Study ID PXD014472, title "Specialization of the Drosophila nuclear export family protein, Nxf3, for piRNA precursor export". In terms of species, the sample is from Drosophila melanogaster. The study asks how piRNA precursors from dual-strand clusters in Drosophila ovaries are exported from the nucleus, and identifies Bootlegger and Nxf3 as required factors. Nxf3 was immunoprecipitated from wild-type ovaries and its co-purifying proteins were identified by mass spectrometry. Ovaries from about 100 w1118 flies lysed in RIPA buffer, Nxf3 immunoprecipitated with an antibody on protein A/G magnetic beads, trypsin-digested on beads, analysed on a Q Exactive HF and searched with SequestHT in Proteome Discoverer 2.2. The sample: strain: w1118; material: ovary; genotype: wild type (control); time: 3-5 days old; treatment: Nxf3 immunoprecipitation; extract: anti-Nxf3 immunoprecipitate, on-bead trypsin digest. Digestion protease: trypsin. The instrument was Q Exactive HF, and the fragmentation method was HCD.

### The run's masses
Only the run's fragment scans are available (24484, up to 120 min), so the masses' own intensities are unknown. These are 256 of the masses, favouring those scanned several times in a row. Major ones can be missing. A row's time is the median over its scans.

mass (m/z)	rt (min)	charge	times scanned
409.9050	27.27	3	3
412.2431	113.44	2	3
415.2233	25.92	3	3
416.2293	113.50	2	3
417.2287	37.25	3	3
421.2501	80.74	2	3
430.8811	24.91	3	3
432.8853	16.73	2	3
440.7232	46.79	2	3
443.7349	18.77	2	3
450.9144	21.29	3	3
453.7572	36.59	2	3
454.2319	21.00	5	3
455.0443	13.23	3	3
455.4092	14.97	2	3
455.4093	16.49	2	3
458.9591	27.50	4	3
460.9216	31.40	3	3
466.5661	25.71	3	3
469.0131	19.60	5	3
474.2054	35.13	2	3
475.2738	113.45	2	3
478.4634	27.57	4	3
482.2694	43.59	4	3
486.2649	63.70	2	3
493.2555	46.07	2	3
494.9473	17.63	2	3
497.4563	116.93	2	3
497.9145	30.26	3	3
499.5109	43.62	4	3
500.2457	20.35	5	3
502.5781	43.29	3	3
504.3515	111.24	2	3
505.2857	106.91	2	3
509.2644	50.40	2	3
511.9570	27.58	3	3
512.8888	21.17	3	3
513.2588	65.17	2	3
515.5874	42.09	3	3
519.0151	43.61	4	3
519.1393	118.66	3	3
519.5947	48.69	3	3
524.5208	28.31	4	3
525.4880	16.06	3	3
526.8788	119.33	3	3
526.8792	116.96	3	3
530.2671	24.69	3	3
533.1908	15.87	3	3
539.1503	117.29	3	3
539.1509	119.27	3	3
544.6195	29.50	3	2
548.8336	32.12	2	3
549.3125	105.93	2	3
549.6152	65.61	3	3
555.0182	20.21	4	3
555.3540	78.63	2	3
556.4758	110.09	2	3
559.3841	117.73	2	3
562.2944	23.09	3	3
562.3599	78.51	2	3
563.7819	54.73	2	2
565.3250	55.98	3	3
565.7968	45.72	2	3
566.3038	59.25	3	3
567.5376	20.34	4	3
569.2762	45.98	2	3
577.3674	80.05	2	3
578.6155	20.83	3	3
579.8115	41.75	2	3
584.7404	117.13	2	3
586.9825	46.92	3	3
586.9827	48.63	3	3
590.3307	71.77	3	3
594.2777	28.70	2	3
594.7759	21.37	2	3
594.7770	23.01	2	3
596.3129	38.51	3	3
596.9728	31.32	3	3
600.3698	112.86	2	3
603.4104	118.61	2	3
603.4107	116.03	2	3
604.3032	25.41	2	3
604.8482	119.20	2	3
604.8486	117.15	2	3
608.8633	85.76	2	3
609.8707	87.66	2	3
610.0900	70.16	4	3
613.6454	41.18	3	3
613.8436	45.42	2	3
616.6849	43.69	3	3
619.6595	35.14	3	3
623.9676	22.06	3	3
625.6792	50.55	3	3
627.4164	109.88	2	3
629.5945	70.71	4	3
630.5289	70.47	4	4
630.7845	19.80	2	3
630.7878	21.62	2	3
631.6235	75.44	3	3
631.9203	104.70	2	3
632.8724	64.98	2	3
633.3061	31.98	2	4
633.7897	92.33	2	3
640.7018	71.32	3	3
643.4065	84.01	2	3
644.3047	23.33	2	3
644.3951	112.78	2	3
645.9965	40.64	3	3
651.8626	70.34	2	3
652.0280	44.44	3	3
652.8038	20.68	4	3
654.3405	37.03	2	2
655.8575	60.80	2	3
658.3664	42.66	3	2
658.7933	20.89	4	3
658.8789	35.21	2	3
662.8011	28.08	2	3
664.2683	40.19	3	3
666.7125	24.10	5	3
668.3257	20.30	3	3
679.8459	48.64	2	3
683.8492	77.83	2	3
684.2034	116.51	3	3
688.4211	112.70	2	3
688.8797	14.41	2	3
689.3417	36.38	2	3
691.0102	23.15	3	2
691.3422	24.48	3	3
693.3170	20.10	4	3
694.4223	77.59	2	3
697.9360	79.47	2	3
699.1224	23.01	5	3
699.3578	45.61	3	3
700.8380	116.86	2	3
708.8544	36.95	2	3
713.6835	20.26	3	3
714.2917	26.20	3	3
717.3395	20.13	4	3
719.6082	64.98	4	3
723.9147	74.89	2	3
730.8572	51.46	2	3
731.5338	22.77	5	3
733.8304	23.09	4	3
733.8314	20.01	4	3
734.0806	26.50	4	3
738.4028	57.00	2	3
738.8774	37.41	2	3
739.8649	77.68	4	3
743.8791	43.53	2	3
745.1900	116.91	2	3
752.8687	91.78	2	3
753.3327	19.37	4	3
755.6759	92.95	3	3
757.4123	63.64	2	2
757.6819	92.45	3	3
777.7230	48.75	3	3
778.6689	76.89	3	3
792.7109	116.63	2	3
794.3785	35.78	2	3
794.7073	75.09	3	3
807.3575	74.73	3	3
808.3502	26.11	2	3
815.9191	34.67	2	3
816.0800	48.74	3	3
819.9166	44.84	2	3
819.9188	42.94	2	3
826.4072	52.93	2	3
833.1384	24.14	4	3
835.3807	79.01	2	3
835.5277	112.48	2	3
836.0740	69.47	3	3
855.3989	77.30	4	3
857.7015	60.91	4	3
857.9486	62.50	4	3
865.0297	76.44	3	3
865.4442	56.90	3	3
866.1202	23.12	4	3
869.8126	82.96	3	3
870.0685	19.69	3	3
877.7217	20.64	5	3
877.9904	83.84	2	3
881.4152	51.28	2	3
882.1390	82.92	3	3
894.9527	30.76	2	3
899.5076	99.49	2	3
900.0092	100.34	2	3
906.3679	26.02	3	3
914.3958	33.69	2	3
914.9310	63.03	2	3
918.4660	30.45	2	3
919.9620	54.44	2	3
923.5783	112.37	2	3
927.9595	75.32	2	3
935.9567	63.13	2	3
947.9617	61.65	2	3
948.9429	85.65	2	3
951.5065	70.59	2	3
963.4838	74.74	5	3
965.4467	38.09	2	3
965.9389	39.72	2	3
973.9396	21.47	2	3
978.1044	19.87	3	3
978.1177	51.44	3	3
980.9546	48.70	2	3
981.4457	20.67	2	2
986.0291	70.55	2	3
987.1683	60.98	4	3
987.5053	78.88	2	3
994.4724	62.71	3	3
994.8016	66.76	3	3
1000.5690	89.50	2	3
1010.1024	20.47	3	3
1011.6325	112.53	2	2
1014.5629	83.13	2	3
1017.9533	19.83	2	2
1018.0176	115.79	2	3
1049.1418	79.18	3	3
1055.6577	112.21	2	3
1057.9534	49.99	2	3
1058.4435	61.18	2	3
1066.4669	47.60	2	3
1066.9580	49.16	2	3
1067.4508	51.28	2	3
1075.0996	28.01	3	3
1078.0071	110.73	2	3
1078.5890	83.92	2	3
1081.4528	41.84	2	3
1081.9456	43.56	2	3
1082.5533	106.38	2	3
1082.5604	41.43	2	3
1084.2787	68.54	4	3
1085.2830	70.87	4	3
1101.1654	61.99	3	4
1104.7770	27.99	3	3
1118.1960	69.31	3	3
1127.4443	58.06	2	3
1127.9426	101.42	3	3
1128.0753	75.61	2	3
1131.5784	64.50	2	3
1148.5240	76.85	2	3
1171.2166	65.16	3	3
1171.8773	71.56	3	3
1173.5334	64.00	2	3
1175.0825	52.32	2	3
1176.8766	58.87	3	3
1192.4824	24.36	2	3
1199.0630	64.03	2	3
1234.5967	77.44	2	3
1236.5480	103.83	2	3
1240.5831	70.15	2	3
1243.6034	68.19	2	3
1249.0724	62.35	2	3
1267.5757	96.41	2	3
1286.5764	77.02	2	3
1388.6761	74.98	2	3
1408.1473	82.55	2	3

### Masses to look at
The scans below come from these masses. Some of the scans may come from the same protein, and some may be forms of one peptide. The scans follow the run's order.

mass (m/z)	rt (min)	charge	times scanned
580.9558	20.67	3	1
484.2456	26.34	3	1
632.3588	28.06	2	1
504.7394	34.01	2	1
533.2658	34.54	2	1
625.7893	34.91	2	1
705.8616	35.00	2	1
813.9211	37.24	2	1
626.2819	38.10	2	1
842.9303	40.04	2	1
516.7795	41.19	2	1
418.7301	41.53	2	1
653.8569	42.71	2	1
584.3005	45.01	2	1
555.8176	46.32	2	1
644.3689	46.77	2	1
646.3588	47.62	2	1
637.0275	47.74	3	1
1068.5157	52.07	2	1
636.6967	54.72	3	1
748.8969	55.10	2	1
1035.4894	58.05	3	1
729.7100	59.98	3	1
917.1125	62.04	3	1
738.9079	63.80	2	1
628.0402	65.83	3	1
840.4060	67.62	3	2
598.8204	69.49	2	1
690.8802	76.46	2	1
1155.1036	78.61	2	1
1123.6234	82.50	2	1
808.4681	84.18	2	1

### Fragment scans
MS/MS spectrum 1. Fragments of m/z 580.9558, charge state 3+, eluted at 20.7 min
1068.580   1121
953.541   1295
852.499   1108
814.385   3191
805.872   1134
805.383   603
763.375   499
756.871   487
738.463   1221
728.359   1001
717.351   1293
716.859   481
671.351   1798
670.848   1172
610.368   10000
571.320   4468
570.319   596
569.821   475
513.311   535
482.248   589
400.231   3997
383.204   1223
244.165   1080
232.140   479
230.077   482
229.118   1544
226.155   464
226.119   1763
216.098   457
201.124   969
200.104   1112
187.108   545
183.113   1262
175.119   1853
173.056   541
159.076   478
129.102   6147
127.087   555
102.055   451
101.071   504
Peaks accounted for: 175.119 = y1; 400.231 = y3; 513.311 = y4; 610.368 = y5; 738.463 = y6; 852.499 = y7; 953.541 = y8; 1068.580 = y9; 570.319 = y10^2; 670.848 = y12^2; 728.359 = y13^2; 756.871 = y14^2; 814.385 = y15^2; 229.118 = b2; 383.204 = y3-17; 805.383 = y15-18^2; 805.872 = y15-17^2; 201.124 = a2; 173.056 = N[Deamidated]G internal; 216.098 = TN internal; 226.119 = PQ internal; 226.155 = KP internal; 101.071 = Q immonium; 671.351 = y12^2 M+1
Possible identities:
#1 LN[Deamidated]GDSNAN[Deamidated]TNKPLPQR	75%
#2 LN[Deamidated]GDSN[Deamidated]ANTNKPLPQR	20%
The peaks do not settle the modification site.
From: Ataxin-2 homolog (Atx2, Q8SWR8)

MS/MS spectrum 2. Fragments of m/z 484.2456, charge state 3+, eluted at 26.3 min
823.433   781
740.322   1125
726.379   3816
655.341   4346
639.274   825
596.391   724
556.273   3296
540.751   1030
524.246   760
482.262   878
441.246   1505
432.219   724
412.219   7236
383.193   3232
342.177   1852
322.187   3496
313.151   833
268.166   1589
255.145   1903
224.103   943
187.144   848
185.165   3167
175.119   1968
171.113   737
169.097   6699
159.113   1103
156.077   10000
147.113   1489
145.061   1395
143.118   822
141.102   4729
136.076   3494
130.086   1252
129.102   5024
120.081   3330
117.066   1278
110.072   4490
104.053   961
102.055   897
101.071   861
Peaks accounted for: 175.119 = y1; 322.187 = y2; 524.246 = y4; 639.274 = y5; 740.322 = y6; 540.751 = y9^2; 556.273 = b11-18^2; 185.165 = a2; 120.081 = F immonium
Possible identities:
#1 VIGTPDKTN[Deamidated]SDFR	98%
From: Apolipophorins (apolpp, Q9V496)

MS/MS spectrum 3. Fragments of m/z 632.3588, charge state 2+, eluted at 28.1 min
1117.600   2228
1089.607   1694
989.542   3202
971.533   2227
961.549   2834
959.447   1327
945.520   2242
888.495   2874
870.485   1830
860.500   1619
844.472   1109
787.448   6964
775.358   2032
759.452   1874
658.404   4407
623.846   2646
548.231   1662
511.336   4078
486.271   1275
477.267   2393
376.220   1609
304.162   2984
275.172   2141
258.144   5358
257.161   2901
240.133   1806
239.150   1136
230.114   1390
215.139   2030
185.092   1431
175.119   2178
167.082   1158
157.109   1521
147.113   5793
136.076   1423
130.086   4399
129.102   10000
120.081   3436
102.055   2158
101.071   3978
Peaks accounted for: 147.113 = y1; 275.172 = y2; 376.220 = y3; 477.267 = y4; 511.336 = b4; 658.404 = b5; 787.448 = b6; 888.495 = b7; 989.542 = b8; 1117.600 = b9; 129.102 = y1-18; 130.086 = y1-17; 257.161 = y2-18; 258.144 = y2-17; 870.485 = b7-18; 971.533 = b8-18; 486.271 = b8-18^2; 759.452 = a6; 860.500 = a7; 961.549 = a8; 1089.607 = a9; 623.846 = precursor-17^2; 230.114 = TQ internal; 101.071 = Q immonium; 102.055 = E immonium; 120.081 = F immonium
Possible identities:
#1 RQILFETTQK	99%
From: Apolipophorins (apolpp, Q9V496)

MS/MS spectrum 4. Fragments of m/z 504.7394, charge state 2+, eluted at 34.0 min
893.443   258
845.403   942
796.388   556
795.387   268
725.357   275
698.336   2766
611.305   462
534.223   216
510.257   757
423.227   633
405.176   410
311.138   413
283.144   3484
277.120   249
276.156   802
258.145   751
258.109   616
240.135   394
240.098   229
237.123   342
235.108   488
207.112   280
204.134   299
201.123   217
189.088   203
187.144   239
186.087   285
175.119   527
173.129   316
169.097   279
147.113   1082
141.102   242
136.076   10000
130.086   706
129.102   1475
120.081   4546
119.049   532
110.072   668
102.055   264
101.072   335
Peaks accounted for: 147.113 = y1; 276.156 = y2; 423.227 = y3; 510.257 = y4; 611.305 = y5; 698.336 = y6; 845.403 = y7; 311.138 = b2; 129.102 = y1-18; 130.086 = y1-17; 258.145 = y2-18; 283.144 = a2; 189.088 = ST internal; 207.112 = FS-28 internal; 235.108 = FS internal; 277.120 = FE internal; 102.055 = E immonium; 120.081 = F immonium; 136.076 = Y immonium
Possible identities:
#1 YFSTSFEK	99%
From: Apolipophorins (apolpp, Q9V496)

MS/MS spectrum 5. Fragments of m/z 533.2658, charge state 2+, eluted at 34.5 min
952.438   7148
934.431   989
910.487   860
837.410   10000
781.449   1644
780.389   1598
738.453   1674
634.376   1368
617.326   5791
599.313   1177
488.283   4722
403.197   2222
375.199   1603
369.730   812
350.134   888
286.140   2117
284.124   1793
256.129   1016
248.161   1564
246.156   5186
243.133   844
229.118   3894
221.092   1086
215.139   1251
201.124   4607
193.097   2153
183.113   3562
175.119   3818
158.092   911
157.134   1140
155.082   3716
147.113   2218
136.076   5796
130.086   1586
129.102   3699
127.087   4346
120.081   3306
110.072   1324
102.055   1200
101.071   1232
Peaks accounted for: 175.119 = y1; 246.156 = y2; 375.199 = y3; 488.283 = y4; 617.326 = y5; 780.389 = y6; 837.410 = y7; 952.438 = y8; 229.118 = b2; 286.140 = b3; 158.092 = y1-17; 599.313 = y5-18; 934.431 = y8-18; 201.124 = a2; 193.097 = GY-28 internal; 215.139 = EL-28 internal; 221.092 = GY internal; 243.133 = EL internal; 350.134 = GYE internal; 102.055 = E immonium; 136.076 = Y immonium
Possible identities:
#1 LDGYELEAR	99%
From: Apolipophorins (apolpp, Q9V496)
Probable second peptide in the scan: GPEFATTLTK (2+), giving 147.113 = y1; 155.082 = b2; 248.161 = y2; 284.124 = b3; 634.376 = y6; 781.449 = y7; 910.487 = y8

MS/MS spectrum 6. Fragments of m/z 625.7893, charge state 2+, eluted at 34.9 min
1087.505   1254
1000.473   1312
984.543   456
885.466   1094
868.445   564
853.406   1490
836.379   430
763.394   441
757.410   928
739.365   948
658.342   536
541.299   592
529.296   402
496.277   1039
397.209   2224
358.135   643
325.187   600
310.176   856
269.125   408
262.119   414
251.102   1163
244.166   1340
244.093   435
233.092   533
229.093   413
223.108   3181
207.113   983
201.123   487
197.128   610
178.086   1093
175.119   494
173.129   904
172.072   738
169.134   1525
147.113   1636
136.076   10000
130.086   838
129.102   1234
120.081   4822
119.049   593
Peaks accounted for: 147.113 = y1; 310.176 = y2; 397.209 = y3; 496.277 = y4; 739.365 = y6; 853.406 = y7; 1000.473 = y8; 1087.505 = y9; 251.102 = b2; 129.102 = y1-18; 130.086 = y1-17; 836.379 = y7-17; 233.092 = b2-18; 223.108 = a2; 229.093 = NN internal; 244.093 = NE internal; 262.119 = FN internal; 358.135 = NNE internal; 120.081 = F immonium; 136.076 = Y immonium
Possible identities:
#1 YSFNNEVSYK	99%
From: Apolipophorins (apolpp, Q9V496)

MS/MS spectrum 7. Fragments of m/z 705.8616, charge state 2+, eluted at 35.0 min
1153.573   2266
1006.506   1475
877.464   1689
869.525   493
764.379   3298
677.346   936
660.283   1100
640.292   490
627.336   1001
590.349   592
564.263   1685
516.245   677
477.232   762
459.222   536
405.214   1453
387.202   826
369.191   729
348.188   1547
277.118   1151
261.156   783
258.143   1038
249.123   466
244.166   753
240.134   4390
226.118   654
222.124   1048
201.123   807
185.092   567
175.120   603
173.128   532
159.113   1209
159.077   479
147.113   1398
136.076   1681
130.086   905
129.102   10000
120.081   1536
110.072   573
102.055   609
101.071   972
Peaks accounted for: 147.113 = y1; 261.156 = y2; 348.188 = y3; 477.232 = y4; 564.263 = y5; 677.346 = y6; 764.379 = y7; 877.464 = y8; 1006.506 = y9; 1153.573 = y10; 258.143 = b2; 405.214 = b3; 129.102 = y1-18; 130.086 = y1-17; 459.222 = y4-18; 240.134 = b2-18; 387.202 = b3-18; 516.245 = b4-18; 102.055 = a1; 173.128 = IS-28 internal; 201.123 = IS internal; 249.123 = FE-28 internal; 277.118 = FE internal; 120.081 = F immonium
Possible identities:
#1 EKFEISLSESNK	99%
From: Apolipophorins (apolpp, Q9V496)

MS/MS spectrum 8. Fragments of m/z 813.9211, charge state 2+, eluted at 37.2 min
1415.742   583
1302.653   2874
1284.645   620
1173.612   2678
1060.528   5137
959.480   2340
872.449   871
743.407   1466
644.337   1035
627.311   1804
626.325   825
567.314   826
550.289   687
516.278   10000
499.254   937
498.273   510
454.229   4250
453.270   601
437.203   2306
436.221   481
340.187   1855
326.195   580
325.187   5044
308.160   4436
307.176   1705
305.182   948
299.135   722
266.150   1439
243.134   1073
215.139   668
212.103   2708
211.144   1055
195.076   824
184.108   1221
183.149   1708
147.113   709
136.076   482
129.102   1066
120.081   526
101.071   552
Peaks accounted for: 147.113 = y1; 305.182 = y3; 516.278 = y5; 644.337 = y6; 743.407 = y7; 872.449 = y8; 959.480 = y9; 1060.528 = y10; 1173.612 = y11; 1302.653 = y12; 1415.742 = y13; 212.103 = b2; 325.187 = b3; 454.229 = b4; 567.314 = b5; 129.102 = y1-18; 498.273 = y5-18; 499.254 = y5-17; 626.325 = y6-18; 627.311 = y6-17; 1284.645 = y12-18; 195.076 = b2-17; 307.176 = b3-18; 308.160 = b3-17; 436.221 = b4-18; 437.203 = b4-17; 550.289 = b5-17; 184.108 = a2; 183.149 = PI-28 internal; 211.144 = PI internal; 215.139 = IT internal; 243.134 = IE internal; 299.135 = PNS internal; 340.187 = PIE internal; 453.270 = PIEI internal; 101.071 = Q immonium
Possible identities:
#1 NPIEITSEVQPNSAK	99%
From: Apolipophorins (apolpp, Q9V496)

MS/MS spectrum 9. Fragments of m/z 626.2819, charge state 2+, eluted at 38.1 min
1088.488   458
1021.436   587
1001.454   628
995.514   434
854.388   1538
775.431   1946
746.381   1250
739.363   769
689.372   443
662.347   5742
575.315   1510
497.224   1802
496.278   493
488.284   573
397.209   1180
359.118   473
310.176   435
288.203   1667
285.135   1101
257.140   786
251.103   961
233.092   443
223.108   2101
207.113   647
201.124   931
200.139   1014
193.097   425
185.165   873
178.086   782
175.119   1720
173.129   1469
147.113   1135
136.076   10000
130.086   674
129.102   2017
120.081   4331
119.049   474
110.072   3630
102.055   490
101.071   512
Compared with scan 6, this peptide measures about 0.99 Da heavier. The peaks in common include that scan's b2, y1, y2, y3, y4 and y6. Shifted by that mass: that scan's y7 to 854.388, y8 to 1001.454, y9 to 1088.488.
Peaks accounted for: 147.113 = y1; 310.176 = y2; 397.209 = y3; 496.278 = y4; 739.363 = y6; 854.388 = y7; 1001.454 = y8; 1088.488 = y9; 251.103 = b2; 129.102 = y1-18; 130.086 = y1-17; 233.092 = b2-18; 223.108 = a2; 359.118 = N[Deamidated]NE internal; 102.055 = E immonium; 120.081 = F immonium; 136.076 = Y immonium
Possible identities:
#1 YSFN[Deamidated]NEVSYK	95%
From: Apolipophorins (apolpp, Q9V496)

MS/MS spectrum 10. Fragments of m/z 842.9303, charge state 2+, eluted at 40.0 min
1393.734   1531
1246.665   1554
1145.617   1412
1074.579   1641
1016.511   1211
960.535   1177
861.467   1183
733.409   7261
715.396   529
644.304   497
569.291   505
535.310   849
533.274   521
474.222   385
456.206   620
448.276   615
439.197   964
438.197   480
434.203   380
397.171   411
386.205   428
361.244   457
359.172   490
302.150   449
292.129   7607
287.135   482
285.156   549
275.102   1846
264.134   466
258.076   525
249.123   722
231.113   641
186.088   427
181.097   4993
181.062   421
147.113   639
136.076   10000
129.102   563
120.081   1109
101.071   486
Peaks accounted for: 147.113 = y1; 361.244 = y3; 448.276 = y4; 535.310 = y5; 733.409 = y7; 861.467 = y8; 960.535 = y9; 1074.579 = y10; 1145.617 = y11; 1246.665 = y12; 1393.734 = y13; 292.129 = b2; 439.197 = b3; 129.102 = y1-18; 715.396 = y7-18; 275.102 = b2-17; 264.134 = a2; 186.088 = AN internal; 231.113 = FT-18 internal; 249.123 = FT internal; 285.156 = ANV internal; 287.135 = TAN internal; 386.205 = TANV internal; 434.203 = FTAN internal; 474.222 = PTSST internal; 101.071 = Q immonium; 120.081 = F immonium; 136.076 = Y immonium
Possible identities:
#1 YQFTANVQPTSSTIK	99%
From: Apolipophorins (apolpp, Q9V496)

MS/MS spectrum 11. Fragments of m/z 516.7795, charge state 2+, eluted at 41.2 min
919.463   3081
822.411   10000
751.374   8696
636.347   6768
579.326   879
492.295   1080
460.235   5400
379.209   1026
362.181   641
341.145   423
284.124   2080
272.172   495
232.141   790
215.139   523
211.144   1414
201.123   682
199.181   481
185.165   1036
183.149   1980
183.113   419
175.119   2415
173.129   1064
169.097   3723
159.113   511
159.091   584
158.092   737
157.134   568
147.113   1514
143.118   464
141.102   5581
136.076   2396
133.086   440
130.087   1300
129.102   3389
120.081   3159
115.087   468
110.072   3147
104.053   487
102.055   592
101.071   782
Peaks accounted for: 175.119 = y1; 232.141 = y2; 379.209 = y3; 492.295 = y4; 579.326 = y5; 636.347 = y6; 751.374 = y7; 822.411 = y8; 919.463 = y9; 460.235 = y9^2; 211.144 = b2; 158.092 = y1-17; 362.181 = y3-17; 183.149 = a2; 141.102 = PA-28 internal; 169.097 = PA internal; 173.129 = SL-28 internal; 183.113 = SL-18 internal; 201.123 = SL internal; 284.124 = PAD internal; 341.145 = PADG internal; 120.081 = F immonium
Possible identities:
#1 IPADGSLFGR	99%
From: Apolipophorins (apolpp, Q9V496)

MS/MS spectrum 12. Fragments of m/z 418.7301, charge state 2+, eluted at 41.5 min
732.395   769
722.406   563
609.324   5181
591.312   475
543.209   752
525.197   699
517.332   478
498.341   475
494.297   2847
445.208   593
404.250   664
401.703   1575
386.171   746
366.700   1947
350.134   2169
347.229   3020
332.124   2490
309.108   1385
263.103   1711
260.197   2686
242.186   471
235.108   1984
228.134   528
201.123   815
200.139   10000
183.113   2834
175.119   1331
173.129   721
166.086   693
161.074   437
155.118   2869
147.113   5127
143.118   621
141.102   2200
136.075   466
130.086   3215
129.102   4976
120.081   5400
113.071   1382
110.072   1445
Peaks accounted for: 147.113 = y1; 260.197 = y2; 347.229 = y3; 494.297 = y4; 609.324 = y5; 722.406 = y6; 228.134 = b2; 129.102 = y1-18; 130.086 = y1-17; 242.186 = y2-18; 591.312 = y5-18; 200.139 = a2; 173.129 = SL-28 internal; 183.113 = SL-18 internal; 201.123 = SL internal; 235.108 = FS internal; 263.103 = DF internal; 332.124 = DFS-18 internal; 350.134 = DFS internal; 120.081 = F immonium
Possible identities:
#1 NIDFSLK	99%
From: Apolipophorins (apolpp, Q9V496)

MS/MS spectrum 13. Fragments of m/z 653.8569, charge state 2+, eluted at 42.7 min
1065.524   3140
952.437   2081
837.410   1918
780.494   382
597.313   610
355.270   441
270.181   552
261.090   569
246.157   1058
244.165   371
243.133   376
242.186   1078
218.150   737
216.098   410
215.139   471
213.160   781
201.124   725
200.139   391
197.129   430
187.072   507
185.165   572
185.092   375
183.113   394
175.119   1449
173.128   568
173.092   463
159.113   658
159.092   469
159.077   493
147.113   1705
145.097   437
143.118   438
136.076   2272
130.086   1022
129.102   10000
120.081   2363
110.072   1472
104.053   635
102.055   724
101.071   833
Compared with scan 5, this peptide measures about 241.18 Da heavier. The peaks in common include scan 5's y1, y2, y7 and y8.
Peaks accounted for: 175.119 = y1; 246.157 = y2; 837.410 = y7; 952.437 = y8; 1065.524 = y9; 597.313 = y10^2; 242.186 = b2; 355.270 = b3; 102.055 = E immonium; 136.076 = Y immonium
Possible identities:
#1 LKLDGYELEAR	99%
From: Apolipophorins (apolpp, Q9V496)

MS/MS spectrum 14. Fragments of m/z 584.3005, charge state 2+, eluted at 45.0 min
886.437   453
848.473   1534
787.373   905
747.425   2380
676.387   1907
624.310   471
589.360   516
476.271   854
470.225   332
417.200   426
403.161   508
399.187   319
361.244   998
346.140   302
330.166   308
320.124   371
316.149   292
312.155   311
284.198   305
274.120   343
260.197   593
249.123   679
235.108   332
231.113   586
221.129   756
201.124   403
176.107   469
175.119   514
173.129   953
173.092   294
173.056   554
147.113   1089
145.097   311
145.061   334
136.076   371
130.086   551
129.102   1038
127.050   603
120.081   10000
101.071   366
Peaks accounted for: 147.113 = y1; 260.197 = y2; 361.244 = y3; 476.271 = y4; 589.360 = y5; 676.387 = y6; 747.425 = y7; 848.473 = y8; 173.056 = b2; 320.124 = b3; 129.102 = y1-18; 130.086 = y1-17; 403.161 = b4-18; 145.061 = a2; 145.097 = TA-28 internal; 173.092 = TA internal; 173.129 = SI-28 internal; 201.124 = SI internal; 221.129 = FT-28 internal; 231.113 = FT-18 internal; 249.123 = FT internal; 312.155 = IDT-18 internal; 316.149 = SID internal; 330.166 = IDT internal; 417.200 = SIDT internal; 120.081 = F immonium
Possible identities:
#1 GDFTASIDTLK	99%
From: Apolipophorins (apolpp, Q9V496)

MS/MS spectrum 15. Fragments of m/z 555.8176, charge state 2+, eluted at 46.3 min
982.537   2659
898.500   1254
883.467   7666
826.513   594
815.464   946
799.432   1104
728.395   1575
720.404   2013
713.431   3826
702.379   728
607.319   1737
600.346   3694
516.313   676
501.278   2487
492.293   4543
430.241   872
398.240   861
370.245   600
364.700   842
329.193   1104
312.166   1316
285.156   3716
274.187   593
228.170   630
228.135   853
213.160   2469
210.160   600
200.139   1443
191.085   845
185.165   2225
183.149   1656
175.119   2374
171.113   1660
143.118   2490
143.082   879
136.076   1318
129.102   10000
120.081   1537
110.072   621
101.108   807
Peaks accounted for: 175.119 = y1; 492.293 = y4; 607.319 = y5; 720.404 = y6; 883.467 = y7; 982.537 = y8; 228.170 = b2; 210.160 = b2-18; 101.108 = a1; 120.081 = F immonium; 136.076 = Y immonium
Possible identities:
#1 KVYLDGLFR	99%
From: Apolipophorins (apolpp, Q9V496)

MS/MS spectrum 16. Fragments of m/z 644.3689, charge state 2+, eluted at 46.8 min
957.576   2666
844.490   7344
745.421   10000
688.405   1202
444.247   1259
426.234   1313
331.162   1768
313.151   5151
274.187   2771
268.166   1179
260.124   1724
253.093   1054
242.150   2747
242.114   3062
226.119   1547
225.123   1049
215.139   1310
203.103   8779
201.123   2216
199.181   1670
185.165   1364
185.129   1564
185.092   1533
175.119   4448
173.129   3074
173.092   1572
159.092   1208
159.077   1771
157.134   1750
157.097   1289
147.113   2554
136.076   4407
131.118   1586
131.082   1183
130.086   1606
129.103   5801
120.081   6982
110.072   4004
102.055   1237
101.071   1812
Peaks accounted for: 175.119 = y1; 274.187 = y2; 688.405 = y6; 745.421 = y7; 844.490 = y8; 957.576 = y9; 159.077 = b2; 260.124 = b3; 331.162 = b4; 444.247 = b5; 242.114 = b3-18; 313.151 = b4-18; 426.234 = b5-18; 131.082 = a2; 129.103 = VG-28 internal; 157.097 = VG internal; 157.134 = AL-28 internal; 173.092 = AT internal; 185.129 = AL internal; 102.055 = E immonium
Possible identities:
#1 SATALVGSVVEVR	99%
From: Ataxin-2 homolog (Atx2, Q8SWR8)

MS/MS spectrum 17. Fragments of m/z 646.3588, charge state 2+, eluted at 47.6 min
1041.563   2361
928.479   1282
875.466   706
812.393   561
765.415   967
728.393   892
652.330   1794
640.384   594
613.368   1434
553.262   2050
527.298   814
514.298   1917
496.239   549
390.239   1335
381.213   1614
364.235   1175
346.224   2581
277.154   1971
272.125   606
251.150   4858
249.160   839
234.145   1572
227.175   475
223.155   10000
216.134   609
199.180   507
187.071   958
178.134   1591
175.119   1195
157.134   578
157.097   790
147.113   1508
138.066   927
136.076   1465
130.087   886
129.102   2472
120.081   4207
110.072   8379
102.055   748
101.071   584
Peaks accounted for: 147.113 = y1; 234.145 = y2; 381.213 = y3; 496.239 = y4; 553.262 = y5; 652.330 = y6; 765.415 = y7; 928.479 = y8; 1041.563 = y9; 251.150 = b2; 364.235 = b3; 527.298 = b4; 640.384 = b5; 129.102 = y1-18; 130.087 = y1-17; 216.134 = y2-18; 346.224 = b3-18; 223.155 = a2; 199.180 = II-28 internal; 227.175 = II internal; 249.160 = IY-28 internal; 272.125 = VGD internal; 277.154 = IY internal; 390.239 = IIY internal; 110.072 = H immonium; 120.081 = F immonium; 136.076 = Y immonium
Possible identities:
#1 HIIYIVGDFSK	99%
From: Apolipophorins (apolpp, Q9V496)
Probable second peptide in the scan: VGEEFDVPLER (2+), giving 157.097 = b2; 175.119 = y1; 514.298 = y4; 613.368 = y5; 728.393 = y6; 875.466 = y7

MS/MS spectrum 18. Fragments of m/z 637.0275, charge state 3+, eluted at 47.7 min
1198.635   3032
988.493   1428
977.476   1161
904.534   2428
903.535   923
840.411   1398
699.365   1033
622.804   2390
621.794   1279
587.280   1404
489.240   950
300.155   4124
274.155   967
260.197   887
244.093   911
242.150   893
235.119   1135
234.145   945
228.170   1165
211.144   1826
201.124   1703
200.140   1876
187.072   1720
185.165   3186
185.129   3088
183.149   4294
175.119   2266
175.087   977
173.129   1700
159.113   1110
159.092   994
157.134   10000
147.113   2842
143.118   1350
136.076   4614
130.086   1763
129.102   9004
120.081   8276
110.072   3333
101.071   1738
Peaks accounted for: 147.113 = y1; 260.197 = y2; 988.493 = y9; 1198.635 = y11; 185.129 = b2; 242.150 = b3; 129.102 = y1-18; 130.086 = y1-17; 157.134 = a2; 300.155 = IGE internal; 101.071 = Q immonium
Possible identities:
#1 AIGEIVKPIN[Deamidated]DAAQEVIK	70%
#2 AIGEIVKPINDAAQ[Deamidated]EVIK	10%
The peaks do not settle the modification site.
From: Apolipophorins (apolpp, Q9V496)

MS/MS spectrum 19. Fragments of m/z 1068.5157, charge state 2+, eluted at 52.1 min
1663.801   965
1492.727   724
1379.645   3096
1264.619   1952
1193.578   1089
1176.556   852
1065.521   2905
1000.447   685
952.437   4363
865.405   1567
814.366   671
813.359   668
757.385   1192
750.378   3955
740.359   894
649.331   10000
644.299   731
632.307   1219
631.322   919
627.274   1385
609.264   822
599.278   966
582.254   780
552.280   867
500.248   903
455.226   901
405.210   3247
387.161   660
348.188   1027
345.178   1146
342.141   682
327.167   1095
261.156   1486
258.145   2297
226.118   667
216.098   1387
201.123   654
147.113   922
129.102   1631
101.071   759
Peaks accounted for: 147.113 = y1; 261.156 = y2; 348.188 = y3; 405.210 = y4; 552.280 = y5; 649.331 = y6; 750.378 = y7; 865.405 = y8; 952.437 = y9; 1065.521 = y10; 1193.578 = y11; 1264.619 = y12; 1379.645 = y13; 1492.727 = y14; 1663.801 = y16; 258.145 = b3; 345.178 = b4; 644.299 = b7; 757.385 = b8; 129.102 = y1-18; 631.322 = y6-18; 632.307 = y6-17; 1176.556 = y11-17; 327.167 = b4-18; 455.226 = b5-18; 627.274 = b7-17; 740.359 = b8-17; 201.123 = LS internal; 216.098 = SQ internal; 387.161 = SQGN internal; 101.071 = Q immonium
Possible identities:
#1 SGLSQGNIDAQLSDTPFGSNK	99%
From: Apolipophorins (apolpp, Q9V496)

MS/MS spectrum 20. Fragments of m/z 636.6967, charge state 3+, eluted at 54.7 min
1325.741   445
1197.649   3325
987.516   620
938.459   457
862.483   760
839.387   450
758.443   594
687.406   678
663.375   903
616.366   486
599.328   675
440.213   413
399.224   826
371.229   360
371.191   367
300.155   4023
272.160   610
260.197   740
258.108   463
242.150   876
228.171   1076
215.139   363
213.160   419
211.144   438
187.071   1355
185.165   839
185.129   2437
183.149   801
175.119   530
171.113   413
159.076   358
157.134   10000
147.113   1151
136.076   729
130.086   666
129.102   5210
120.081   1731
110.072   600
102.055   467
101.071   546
Peaks accounted for: 147.113 = y1; 260.197 = y2; 616.366 = y5; 687.406 = y6; 758.443 = y7; 987.516 = y9; 1197.649 = y11; 599.328 = y11^2; 1325.741 = y12; 663.375 = y12^2; 862.483 = y16^2; 185.129 = b2; 242.150 = b3; 371.191 = b4; 129.102 = y1-18; 130.086 = y1-17; 157.134 = a2; 159.076 = GE-28 internal; 171.113 = IG internal; 183.149 = PI-28 internal; 185.165 = IV-28 internal; 187.071 = GE internal; 211.144 = PI internal; 213.160 = IV internal; 228.171 = VK internal; 258.108 = QE internal; 300.155 = IGE internal; 399.224 = GEIV internal; 440.213 = PIND internal; 101.071 = Q immonium; 102.055 = E immonium
Possible identities:
#1 AIGEIVKPINDAAQEVIK	99%
From: Apolipophorins (apolpp, Q9V496)

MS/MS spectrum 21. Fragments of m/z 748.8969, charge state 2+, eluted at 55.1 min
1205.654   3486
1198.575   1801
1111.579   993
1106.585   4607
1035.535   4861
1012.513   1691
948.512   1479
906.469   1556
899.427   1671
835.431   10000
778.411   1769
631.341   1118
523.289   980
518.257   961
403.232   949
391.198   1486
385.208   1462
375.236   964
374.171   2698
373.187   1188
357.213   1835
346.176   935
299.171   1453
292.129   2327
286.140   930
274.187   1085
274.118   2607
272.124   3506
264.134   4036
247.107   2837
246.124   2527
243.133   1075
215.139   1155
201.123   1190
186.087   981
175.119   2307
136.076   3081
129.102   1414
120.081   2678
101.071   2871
Peaks accounted for: 175.119 = y1; 375.236 = y3; 835.431 = y7; 948.512 = y8; 1106.585 = y10; 1205.654 = y11; 292.129 = b2; 391.198 = b3; 274.118 = b2-18; 373.187 = b3-18; 374.171 = b3-17; 101.071 = a1; 264.134 = a2; 201.123 = SL internal; 385.208 = SLPS internal; 120.081 = F immonium; 136.076 = Y immonium
Possible identities:
#1 QYVASLPSFESIR	99%
From: Apolipophorins (apolpp, Q9V496)
Probable second peptide in the scan: IGQYEQFLDEVR (2+), giving 274.187 = y2; 299.171 = b3; 403.232 = y3; 518.257 = y4; 631.341 = y5; 778.411 = y6; 906.469 = y7; 1198.575 = y9

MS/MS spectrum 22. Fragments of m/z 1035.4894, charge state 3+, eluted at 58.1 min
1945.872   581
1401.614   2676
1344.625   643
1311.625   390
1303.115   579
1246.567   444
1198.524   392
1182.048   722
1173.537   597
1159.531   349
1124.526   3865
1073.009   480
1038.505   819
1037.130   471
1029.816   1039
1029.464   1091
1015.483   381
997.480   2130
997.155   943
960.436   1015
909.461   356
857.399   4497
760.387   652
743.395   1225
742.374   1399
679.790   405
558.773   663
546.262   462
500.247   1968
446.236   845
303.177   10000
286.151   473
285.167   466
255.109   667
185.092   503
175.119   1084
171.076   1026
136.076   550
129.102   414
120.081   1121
Peaks accounted for: 175.119 = y1; 303.177 = y2; 546.262 = y4; 960.436 = y8; 558.773 = y9^2; 909.461 = y16^2; 1038.505 = y18^2; 1124.526 = y20^2; 1182.048 = y21^2; 1246.567 = y22^2; 1303.115 = y23^2; 500.247 = b4; 742.374 = b6; 857.399 = b7; 679.790 = b12^2; 1073.009 = b19^2; 285.167 = y2-18; 286.151 = y2-17; 1173.537 = y21-17^2; 255.109 = b2-17; 1029.816 = precursor-17^3; 185.092 = PS internal; 120.081 = F immonium
Possible identities:
#1 DRLDLEN[Deamidated]GDEEALFAAVERPSTEQDQR	99%
From: Ataxin-2 homolog (Atx2, Q8SWR8)

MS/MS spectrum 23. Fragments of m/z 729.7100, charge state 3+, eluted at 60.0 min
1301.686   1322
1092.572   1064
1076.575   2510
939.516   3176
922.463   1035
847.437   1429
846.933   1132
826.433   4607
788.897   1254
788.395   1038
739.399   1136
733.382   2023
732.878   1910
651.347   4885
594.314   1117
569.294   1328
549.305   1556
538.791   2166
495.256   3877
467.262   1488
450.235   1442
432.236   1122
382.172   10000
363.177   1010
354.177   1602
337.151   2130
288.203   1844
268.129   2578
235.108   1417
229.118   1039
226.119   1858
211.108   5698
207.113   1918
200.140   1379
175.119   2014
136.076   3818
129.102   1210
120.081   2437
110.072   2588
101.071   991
Peaks accounted for: 175.119 = y1; 432.236 = y3; 569.294 = y4; 739.399 = y6; 826.433 = y7; 939.516 = y8; 1076.575 = y9; 538.791 = y9^2; 1301.686 = y11; 651.347 = y11^2; 732.878 = y12^2; 846.933 = y14^2; 211.108 = b2; 268.129 = b3; 382.172 = b4; 495.256 = b5; 788.395 = y13-18^2; 354.177 = a4; 467.262 = a5; 226.119 = PQ internal; 229.118 = VE internal; 363.177 = PQH internal; 101.071 = Q immonium; 110.072 = H immonium; 136.076 = Y immonium; 733.382 = y12^2 M+1; 788.897 = y13-18^2 M+1; 847.437 = y14^2 M+1
Possible identities:
#1 LN[Ammonia-loss]GNLVEYPQHLSGLHAWR	70%
From: Apolipophorins (apolpp, Q9V496), if the peptide is right

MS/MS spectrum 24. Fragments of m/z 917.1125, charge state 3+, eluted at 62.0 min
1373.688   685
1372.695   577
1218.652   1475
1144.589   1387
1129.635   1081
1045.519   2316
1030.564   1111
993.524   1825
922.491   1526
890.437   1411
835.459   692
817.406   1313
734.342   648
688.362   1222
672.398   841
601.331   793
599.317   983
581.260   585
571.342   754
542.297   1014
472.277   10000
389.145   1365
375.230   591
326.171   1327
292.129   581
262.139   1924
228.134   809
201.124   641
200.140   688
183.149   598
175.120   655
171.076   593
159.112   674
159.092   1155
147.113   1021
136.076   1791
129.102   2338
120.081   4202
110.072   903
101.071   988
Peaks accounted for: 147.113 = y1; 262.139 = y2; 375.230 = y3; 472.277 = y4; 571.342 = y5; 672.398 = y6; 835.459 = y7; 922.491 = y8; 993.524 = y9; 734.342 = b6; 890.437 = b8; 129.102 = y1-18; 201.124 = VT internal; 326.171 = PLD internal; 120.081 = F immonium; 136.076 = Y immonium
Possible identities:
#1 KNENTFGVTSTFDDSLASYTVPLDK	90%
From: Ataxin-2 homolog (Atx2, Q8SWR8)

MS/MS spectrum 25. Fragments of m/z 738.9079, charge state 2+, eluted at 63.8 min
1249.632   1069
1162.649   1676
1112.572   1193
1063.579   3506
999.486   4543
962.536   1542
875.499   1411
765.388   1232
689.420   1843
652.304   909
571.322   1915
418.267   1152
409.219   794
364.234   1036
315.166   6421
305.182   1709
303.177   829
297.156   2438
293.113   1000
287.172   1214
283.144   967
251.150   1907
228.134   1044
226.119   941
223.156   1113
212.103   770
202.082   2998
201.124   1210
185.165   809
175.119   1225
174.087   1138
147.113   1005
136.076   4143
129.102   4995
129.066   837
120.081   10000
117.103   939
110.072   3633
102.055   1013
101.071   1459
Peaks accounted for: 147.113 = y1; 305.182 = y3; 418.267 = y4; 689.420 = y7; 875.499 = y8; 962.536 = y9; 1063.579 = y10; 1162.649 = y11; 202.082 = b2; 315.166 = b3; 129.102 = y1-18; 201.124 = y2-17; 297.156 = b3-18; 174.087 = a2; 287.172 = a3
Possible identities:
#1 NSLVTSWGTLLSAK	99%
From: Apolipophorins (apolpp, Q9V496)

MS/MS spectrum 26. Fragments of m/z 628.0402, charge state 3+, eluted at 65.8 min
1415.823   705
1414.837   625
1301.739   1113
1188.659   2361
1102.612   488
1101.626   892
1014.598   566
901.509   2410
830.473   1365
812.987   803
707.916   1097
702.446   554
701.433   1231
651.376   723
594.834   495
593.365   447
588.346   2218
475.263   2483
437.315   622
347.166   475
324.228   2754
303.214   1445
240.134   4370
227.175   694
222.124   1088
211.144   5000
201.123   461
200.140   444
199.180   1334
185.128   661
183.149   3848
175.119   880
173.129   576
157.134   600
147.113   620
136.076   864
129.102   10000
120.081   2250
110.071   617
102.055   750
Peaks accounted for: 147.113 = y1; 303.214 = y2; 475.263 = y4; 588.346 = y5; 701.433 = y6; 830.473 = y7; 901.509 = y8; 1014.598 = y9; 1101.626 = y10; 1188.659 = y11; 594.834 = y11^2; 1301.739 = y12; 651.376 = y12^2; 1414.837 = y13; 707.916 = y13^2; 812.987 = y15^2; 129.102 = y1-18; 240.134 = b2-18; 102.055 = a1; 157.134 = IA-28 internal; 173.129 = IS-28 internal; 183.149 = PI-28 internal; 185.128 = IA internal; 199.180 = II-28 internal; 201.123 = IS internal; 211.144 = PI internal; 227.175 = II internal; 324.228 = PII internal; 437.315 = PIII internal
Possible identities:
#1 EKPIIISSIAELLGDRK	99%
From: Apolipophorins (apolpp, Q9V496)

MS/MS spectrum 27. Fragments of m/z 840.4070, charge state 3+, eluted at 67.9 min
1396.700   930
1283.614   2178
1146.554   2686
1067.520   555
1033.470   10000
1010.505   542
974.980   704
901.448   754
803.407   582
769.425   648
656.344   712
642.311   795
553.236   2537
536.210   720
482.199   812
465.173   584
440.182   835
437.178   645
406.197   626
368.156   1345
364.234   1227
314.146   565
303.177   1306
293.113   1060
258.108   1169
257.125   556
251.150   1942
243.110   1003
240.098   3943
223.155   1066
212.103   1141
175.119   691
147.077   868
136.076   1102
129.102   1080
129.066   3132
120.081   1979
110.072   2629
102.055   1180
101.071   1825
Peaks accounted for: 175.119 = y1; 303.177 = y2; 1033.470 = y8; 1146.554 = y9; 1283.614 = y10; 642.311 = y10^2; 1396.700 = y11; 901.448 = y14^2; 974.980 = y15^2; 1010.505 = y16^2; 1067.520 = y17^2; 258.108 = b2; 240.098 = b2-18; 368.156 = b3-18; 482.199 = b4-18; 553.236 = b5-18; 102.055 = a1; 212.103 = PN internal; 223.155 = LH-28 internal; 243.110 = QN internal; 251.150 = LH internal; 257.125 = QQ internal; 293.113 = YE internal; 314.146 = QNA internal; 364.234 = ILH internal; 406.197 = YEI internal; 440.182 = FYE internal; 101.071 = Q immonium; 110.072 = H immonium; 120.081 = F immonium; 136.076 = Y immonium
Possible identities:
#1 EQQNAFYEILHLPNFNEEQR	75%

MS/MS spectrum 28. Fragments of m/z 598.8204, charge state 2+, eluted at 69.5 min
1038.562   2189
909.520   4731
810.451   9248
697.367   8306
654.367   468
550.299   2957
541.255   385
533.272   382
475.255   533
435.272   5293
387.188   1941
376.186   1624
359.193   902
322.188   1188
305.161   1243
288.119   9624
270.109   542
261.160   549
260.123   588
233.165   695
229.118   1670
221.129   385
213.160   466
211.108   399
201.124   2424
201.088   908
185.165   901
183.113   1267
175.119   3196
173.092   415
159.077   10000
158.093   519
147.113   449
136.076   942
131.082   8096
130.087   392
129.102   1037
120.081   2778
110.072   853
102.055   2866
Peaks accounted for: 175.119 = y1; 322.188 = y2; 435.272 = y3; 550.299 = y4; 697.367 = y5; 810.451 = y6; 909.520 = y7; 1038.562 = y8; 159.077 = b2; 288.119 = b3; 387.188 = b4; 158.093 = y1-17; 305.161 = y2-17; 533.272 = y4-17; 270.109 = b3-18; 131.082 = a2; 260.123 = a3; 359.193 = a4; 173.092 = AE-28 internal; 185.165 = VI-28 internal; 201.088 = AE internal; 201.124 = EV-28 internal; 211.108 = EV-18 internal; 213.160 = VI internal; 229.118 = EV internal; 233.165 = IF-28 internal; 261.160 = IF internal; 376.186 = IFD internal; 475.255 = VIFD internal; 102.055 = E immonium; 120.081 = F immonium
Possible identities:
#1 SAEVIFDIFR	99%
From: Apolipophorins (apolpp, Q9V496)

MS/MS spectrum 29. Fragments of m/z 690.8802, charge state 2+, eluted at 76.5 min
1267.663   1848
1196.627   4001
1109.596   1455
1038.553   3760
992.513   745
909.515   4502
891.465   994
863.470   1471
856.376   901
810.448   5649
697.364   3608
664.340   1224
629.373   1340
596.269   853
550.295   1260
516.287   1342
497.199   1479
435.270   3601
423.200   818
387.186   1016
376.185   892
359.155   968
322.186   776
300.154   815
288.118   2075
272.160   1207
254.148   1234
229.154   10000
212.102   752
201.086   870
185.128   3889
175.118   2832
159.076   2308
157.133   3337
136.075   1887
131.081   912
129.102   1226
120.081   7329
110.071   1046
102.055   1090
Relative to scan 28, the neutral mass is about 184.12 Da heavier. Shared peaks include scan 28's y1, y2, y3, y4, y5, y6, y7 and y8.
Peaks accounted for: 175.118 = y1; 322.186 = y2; 435.270 = y3; 550.295 = y4; 697.364 = y5; 810.448 = y6; 909.515 = y7; 1038.553 = y8; 1109.596 = y9; 1196.627 = y10; 1267.663 = y11; 185.128 = b2; 272.160 = b3; 254.148 = b3-18; 157.133 = a2; 131.081 = AS-28 internal; 159.076 = AS internal; 201.086 = AE internal; 288.118 = SAE internal; 300.154 = AEV internal; 359.155 = ASAE internal; 376.185 = IFD internal; 387.186 = SAEV internal; 102.055 = E immonium; 120.081 = F immonium
Possible identities:
#1 IASAEVIFDIFR	99%
From: Apolipophorins (apolpp, Q9V496)

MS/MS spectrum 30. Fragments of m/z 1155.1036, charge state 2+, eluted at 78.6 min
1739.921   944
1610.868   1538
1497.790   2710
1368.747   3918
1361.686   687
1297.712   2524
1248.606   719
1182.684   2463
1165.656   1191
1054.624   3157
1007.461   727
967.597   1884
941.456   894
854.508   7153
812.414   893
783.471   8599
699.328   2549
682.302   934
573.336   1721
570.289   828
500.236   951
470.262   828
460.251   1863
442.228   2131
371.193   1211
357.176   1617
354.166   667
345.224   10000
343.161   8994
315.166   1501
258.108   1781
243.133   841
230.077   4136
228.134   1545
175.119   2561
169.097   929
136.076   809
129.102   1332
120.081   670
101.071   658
Peaks accounted for: 175.119 = y1; 345.224 = y3; 460.251 = y4; 573.336 = y5; 783.471 = y7; 854.508 = y8; 967.597 = y9; 1054.624 = y10; 1182.684 = y11; 1297.712 = y12; 1368.747 = y13; 1497.790 = y14; 1610.868 = y15; 1739.921 = y16; 230.077 = b2; 343.161 = b3; 442.228 = b4; 570.289 = b5; 699.328 = b6; 812.414 = b7; 941.456 = b8; 1165.656 = y11-17; 682.302 = b6-17; 315.166 = a3; 169.097 = AP internal; 228.134 = VQ internal; 243.133 = EL internal; 258.108 = QE internal; 357.176 = VQE internal; 371.193 = QEL internal; 470.262 = IVQE internal; 500.236 = QELE internal; 101.071 = Q immonium
Possible identities:
#1 NDIVQELEADQSIAPIIDGIR	99%
From: Apolipophorins (apolpp, Q9V496)

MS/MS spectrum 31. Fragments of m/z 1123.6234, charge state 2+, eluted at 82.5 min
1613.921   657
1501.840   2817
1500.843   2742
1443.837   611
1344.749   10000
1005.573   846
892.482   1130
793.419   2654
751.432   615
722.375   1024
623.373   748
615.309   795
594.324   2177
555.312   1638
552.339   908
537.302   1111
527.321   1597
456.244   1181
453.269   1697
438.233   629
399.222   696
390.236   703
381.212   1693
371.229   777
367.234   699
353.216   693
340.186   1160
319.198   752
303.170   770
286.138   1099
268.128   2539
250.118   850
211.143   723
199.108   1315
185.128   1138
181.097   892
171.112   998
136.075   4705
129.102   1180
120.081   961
Peaks accounted for: 319.198 = y3; 390.236 = y4; 537.302 = y5; 594.324 = y6; 722.375 = y7; 793.419 = y8; 892.482 = y9; 1005.573 = y10; 1344.749 = y13; 1500.843 = y15; 1613.921 = y16; 185.128 = b2; 129.102 = y1-18; 615.309 = b6-18; 171.112 = IG internal; 181.097 = PT-18 internal; 199.108 = PT internal; 211.143 = PL internal; 268.128 = PTS-18 internal; 286.138 = PTS internal; 340.186 = PLE internal; 367.234 = IGVP internal; 399.222 = PTSI internal; 453.269 = PLEL internal; 456.244 = PTSIG internal; 552.339 = PLELV internal; 555.312 = PTSIGV internal; 623.373 = PLELVA internal; 120.081 = F immonium; 136.075 = Y immonium; 1501.840 = y15 M+1
Possible identities:
#1 LAYPTSIGVPLELVAQGFAATK	99%
From: Apolipophorins (apolpp, Q9V496)

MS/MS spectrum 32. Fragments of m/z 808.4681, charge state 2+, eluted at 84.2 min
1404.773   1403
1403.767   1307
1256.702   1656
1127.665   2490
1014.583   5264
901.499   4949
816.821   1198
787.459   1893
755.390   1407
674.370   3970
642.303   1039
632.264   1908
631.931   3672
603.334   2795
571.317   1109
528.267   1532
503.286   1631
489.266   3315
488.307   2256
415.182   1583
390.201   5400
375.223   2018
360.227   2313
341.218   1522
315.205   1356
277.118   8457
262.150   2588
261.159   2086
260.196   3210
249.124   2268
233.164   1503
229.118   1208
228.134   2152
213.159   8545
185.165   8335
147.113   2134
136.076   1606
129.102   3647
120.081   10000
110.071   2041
Peaks accounted for: 147.113 = y1; 260.196 = y2; 375.223 = y3; 488.307 = y4; 603.334 = y5; 674.370 = y6; 787.459 = y7; 901.499 = y8; 1014.583 = y9; 1127.665 = y10; 1256.702 = y11; 1403.767 = y12; 213.159 = b2; 360.227 = b3; 489.266 = b4; 129.102 = y1-18; 185.165 = a2; 228.134 = LN internal; 229.118 = DL internal; 233.164 = LF-28 internal; 249.124 = FE-28 internal; 261.159 = LF internal; 277.118 = FE internal; 341.218 = ILN internal; 390.201 = LFE internal; 415.182 = ADLD internal; 503.286 = LFEI internal; 120.081 = F immonium; 1404.773 = y12 M+1
Possible identities:
#1 VLFEILNLADLDIK	99%
From: Apolipophorins (apolpp, Q9V496)

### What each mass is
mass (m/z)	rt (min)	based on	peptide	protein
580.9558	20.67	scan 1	LN[Deamidated]GDSNAN[Deamidated]TNKPLPQR (site uncertain)	Atx2
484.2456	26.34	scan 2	VIGTPDKTN[Deamidated]SDFR	apolpp
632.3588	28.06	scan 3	RQILFETTQK	apolpp
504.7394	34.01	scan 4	YFSTSFEK	apolpp
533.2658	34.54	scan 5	LDGYELEAR	apolpp
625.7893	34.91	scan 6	YSFNNEVSYK	apolpp
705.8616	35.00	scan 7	EKFEISLSESNK	apolpp
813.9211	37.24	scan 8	NPIEITSEVQPNSAK	apolpp
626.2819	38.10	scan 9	YSFN[Deamidated]NEVSYK	apolpp
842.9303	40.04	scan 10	YQFTANVQPTSSTIK	apolpp
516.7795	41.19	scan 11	IPADGSLFGR	apolpp
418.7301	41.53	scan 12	NIDFSLK	apolpp
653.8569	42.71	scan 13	LKLDGYELEAR	apolpp
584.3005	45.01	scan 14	GDFTASIDTLK	apolpp
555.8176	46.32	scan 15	KVYLDGLFR	apolpp
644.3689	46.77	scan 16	SATALVGSVVEVR	Atx2
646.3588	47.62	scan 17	HIIYIVGDFSK	apolpp
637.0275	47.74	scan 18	AIGEIVKPIN[Deamidated]DAAQEVIK (site uncertain)	apolpp
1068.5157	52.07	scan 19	SGLSQGNIDAQLSDTPFGSNK	apolpp
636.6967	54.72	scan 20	AIGEIVKPINDAAQEVIK	apolpp
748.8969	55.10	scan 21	QYVASLPSFESIR	apolpp
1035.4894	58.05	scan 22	DRLDLEN[Deamidated]GDEEALFAAVERPSTEQDQR	Atx2
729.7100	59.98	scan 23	LN[Ammonia-loss]GNLVEYPQHLSGLHAWR (uncertain)	apolpp, if the peptide is right
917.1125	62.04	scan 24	KNENTFGVTSTFDDSLASYTVPLDK	Atx2
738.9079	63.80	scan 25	NSLVTSWGTLLSAK	apolpp
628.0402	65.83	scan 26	EKPIIISSIAELLGDRK	apolpp
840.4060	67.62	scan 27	EQQNAFYEILHLPNFNEEQR (uncertain)	-
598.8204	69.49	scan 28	SAEVIFDIFR	apolpp
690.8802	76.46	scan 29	IASAEVIFDIFR	apolpp
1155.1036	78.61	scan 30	NDIVQELEADQSIAPIIDGIR	apolpp
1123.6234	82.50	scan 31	LAYPTSIGVPLELVAQGFAATK	apolpp
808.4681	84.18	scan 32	VLFEILNLADLDIK	apolpp

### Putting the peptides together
- Scans 1, 16, 22 and 24: 4 peptides of Ataxin-2 homolog (Atx2, Q8SWR8). These scans cover residues 64-76, 194-218, 246-272 and 483-498 of its 1084 residues.
- Scans 2, 3, 4, 5, 6, 7, 8, 9, 10, 11, 12, 13, 14, 15, 17, 18, 19, 20, 21, 25, 26, 28, 29, 30, 31 and 32: 24 peptides of Apolipophorins (apolpp, Q9V496). These scans cover residues 355-363, 606-615, 762-769, 792-813, 1330-1343, 1378-1390, 1439-1449, 1555-1575, 1627-1633, 1882-1898, 1901-1914, 1938-1948, 2121-2135, 2141-2160, 2225-2236, 2311-2333, 2350-2364, 2479-2499, 2592-2609 and 2624-2636 of its 3351 residues. Scan 23 may belong here too.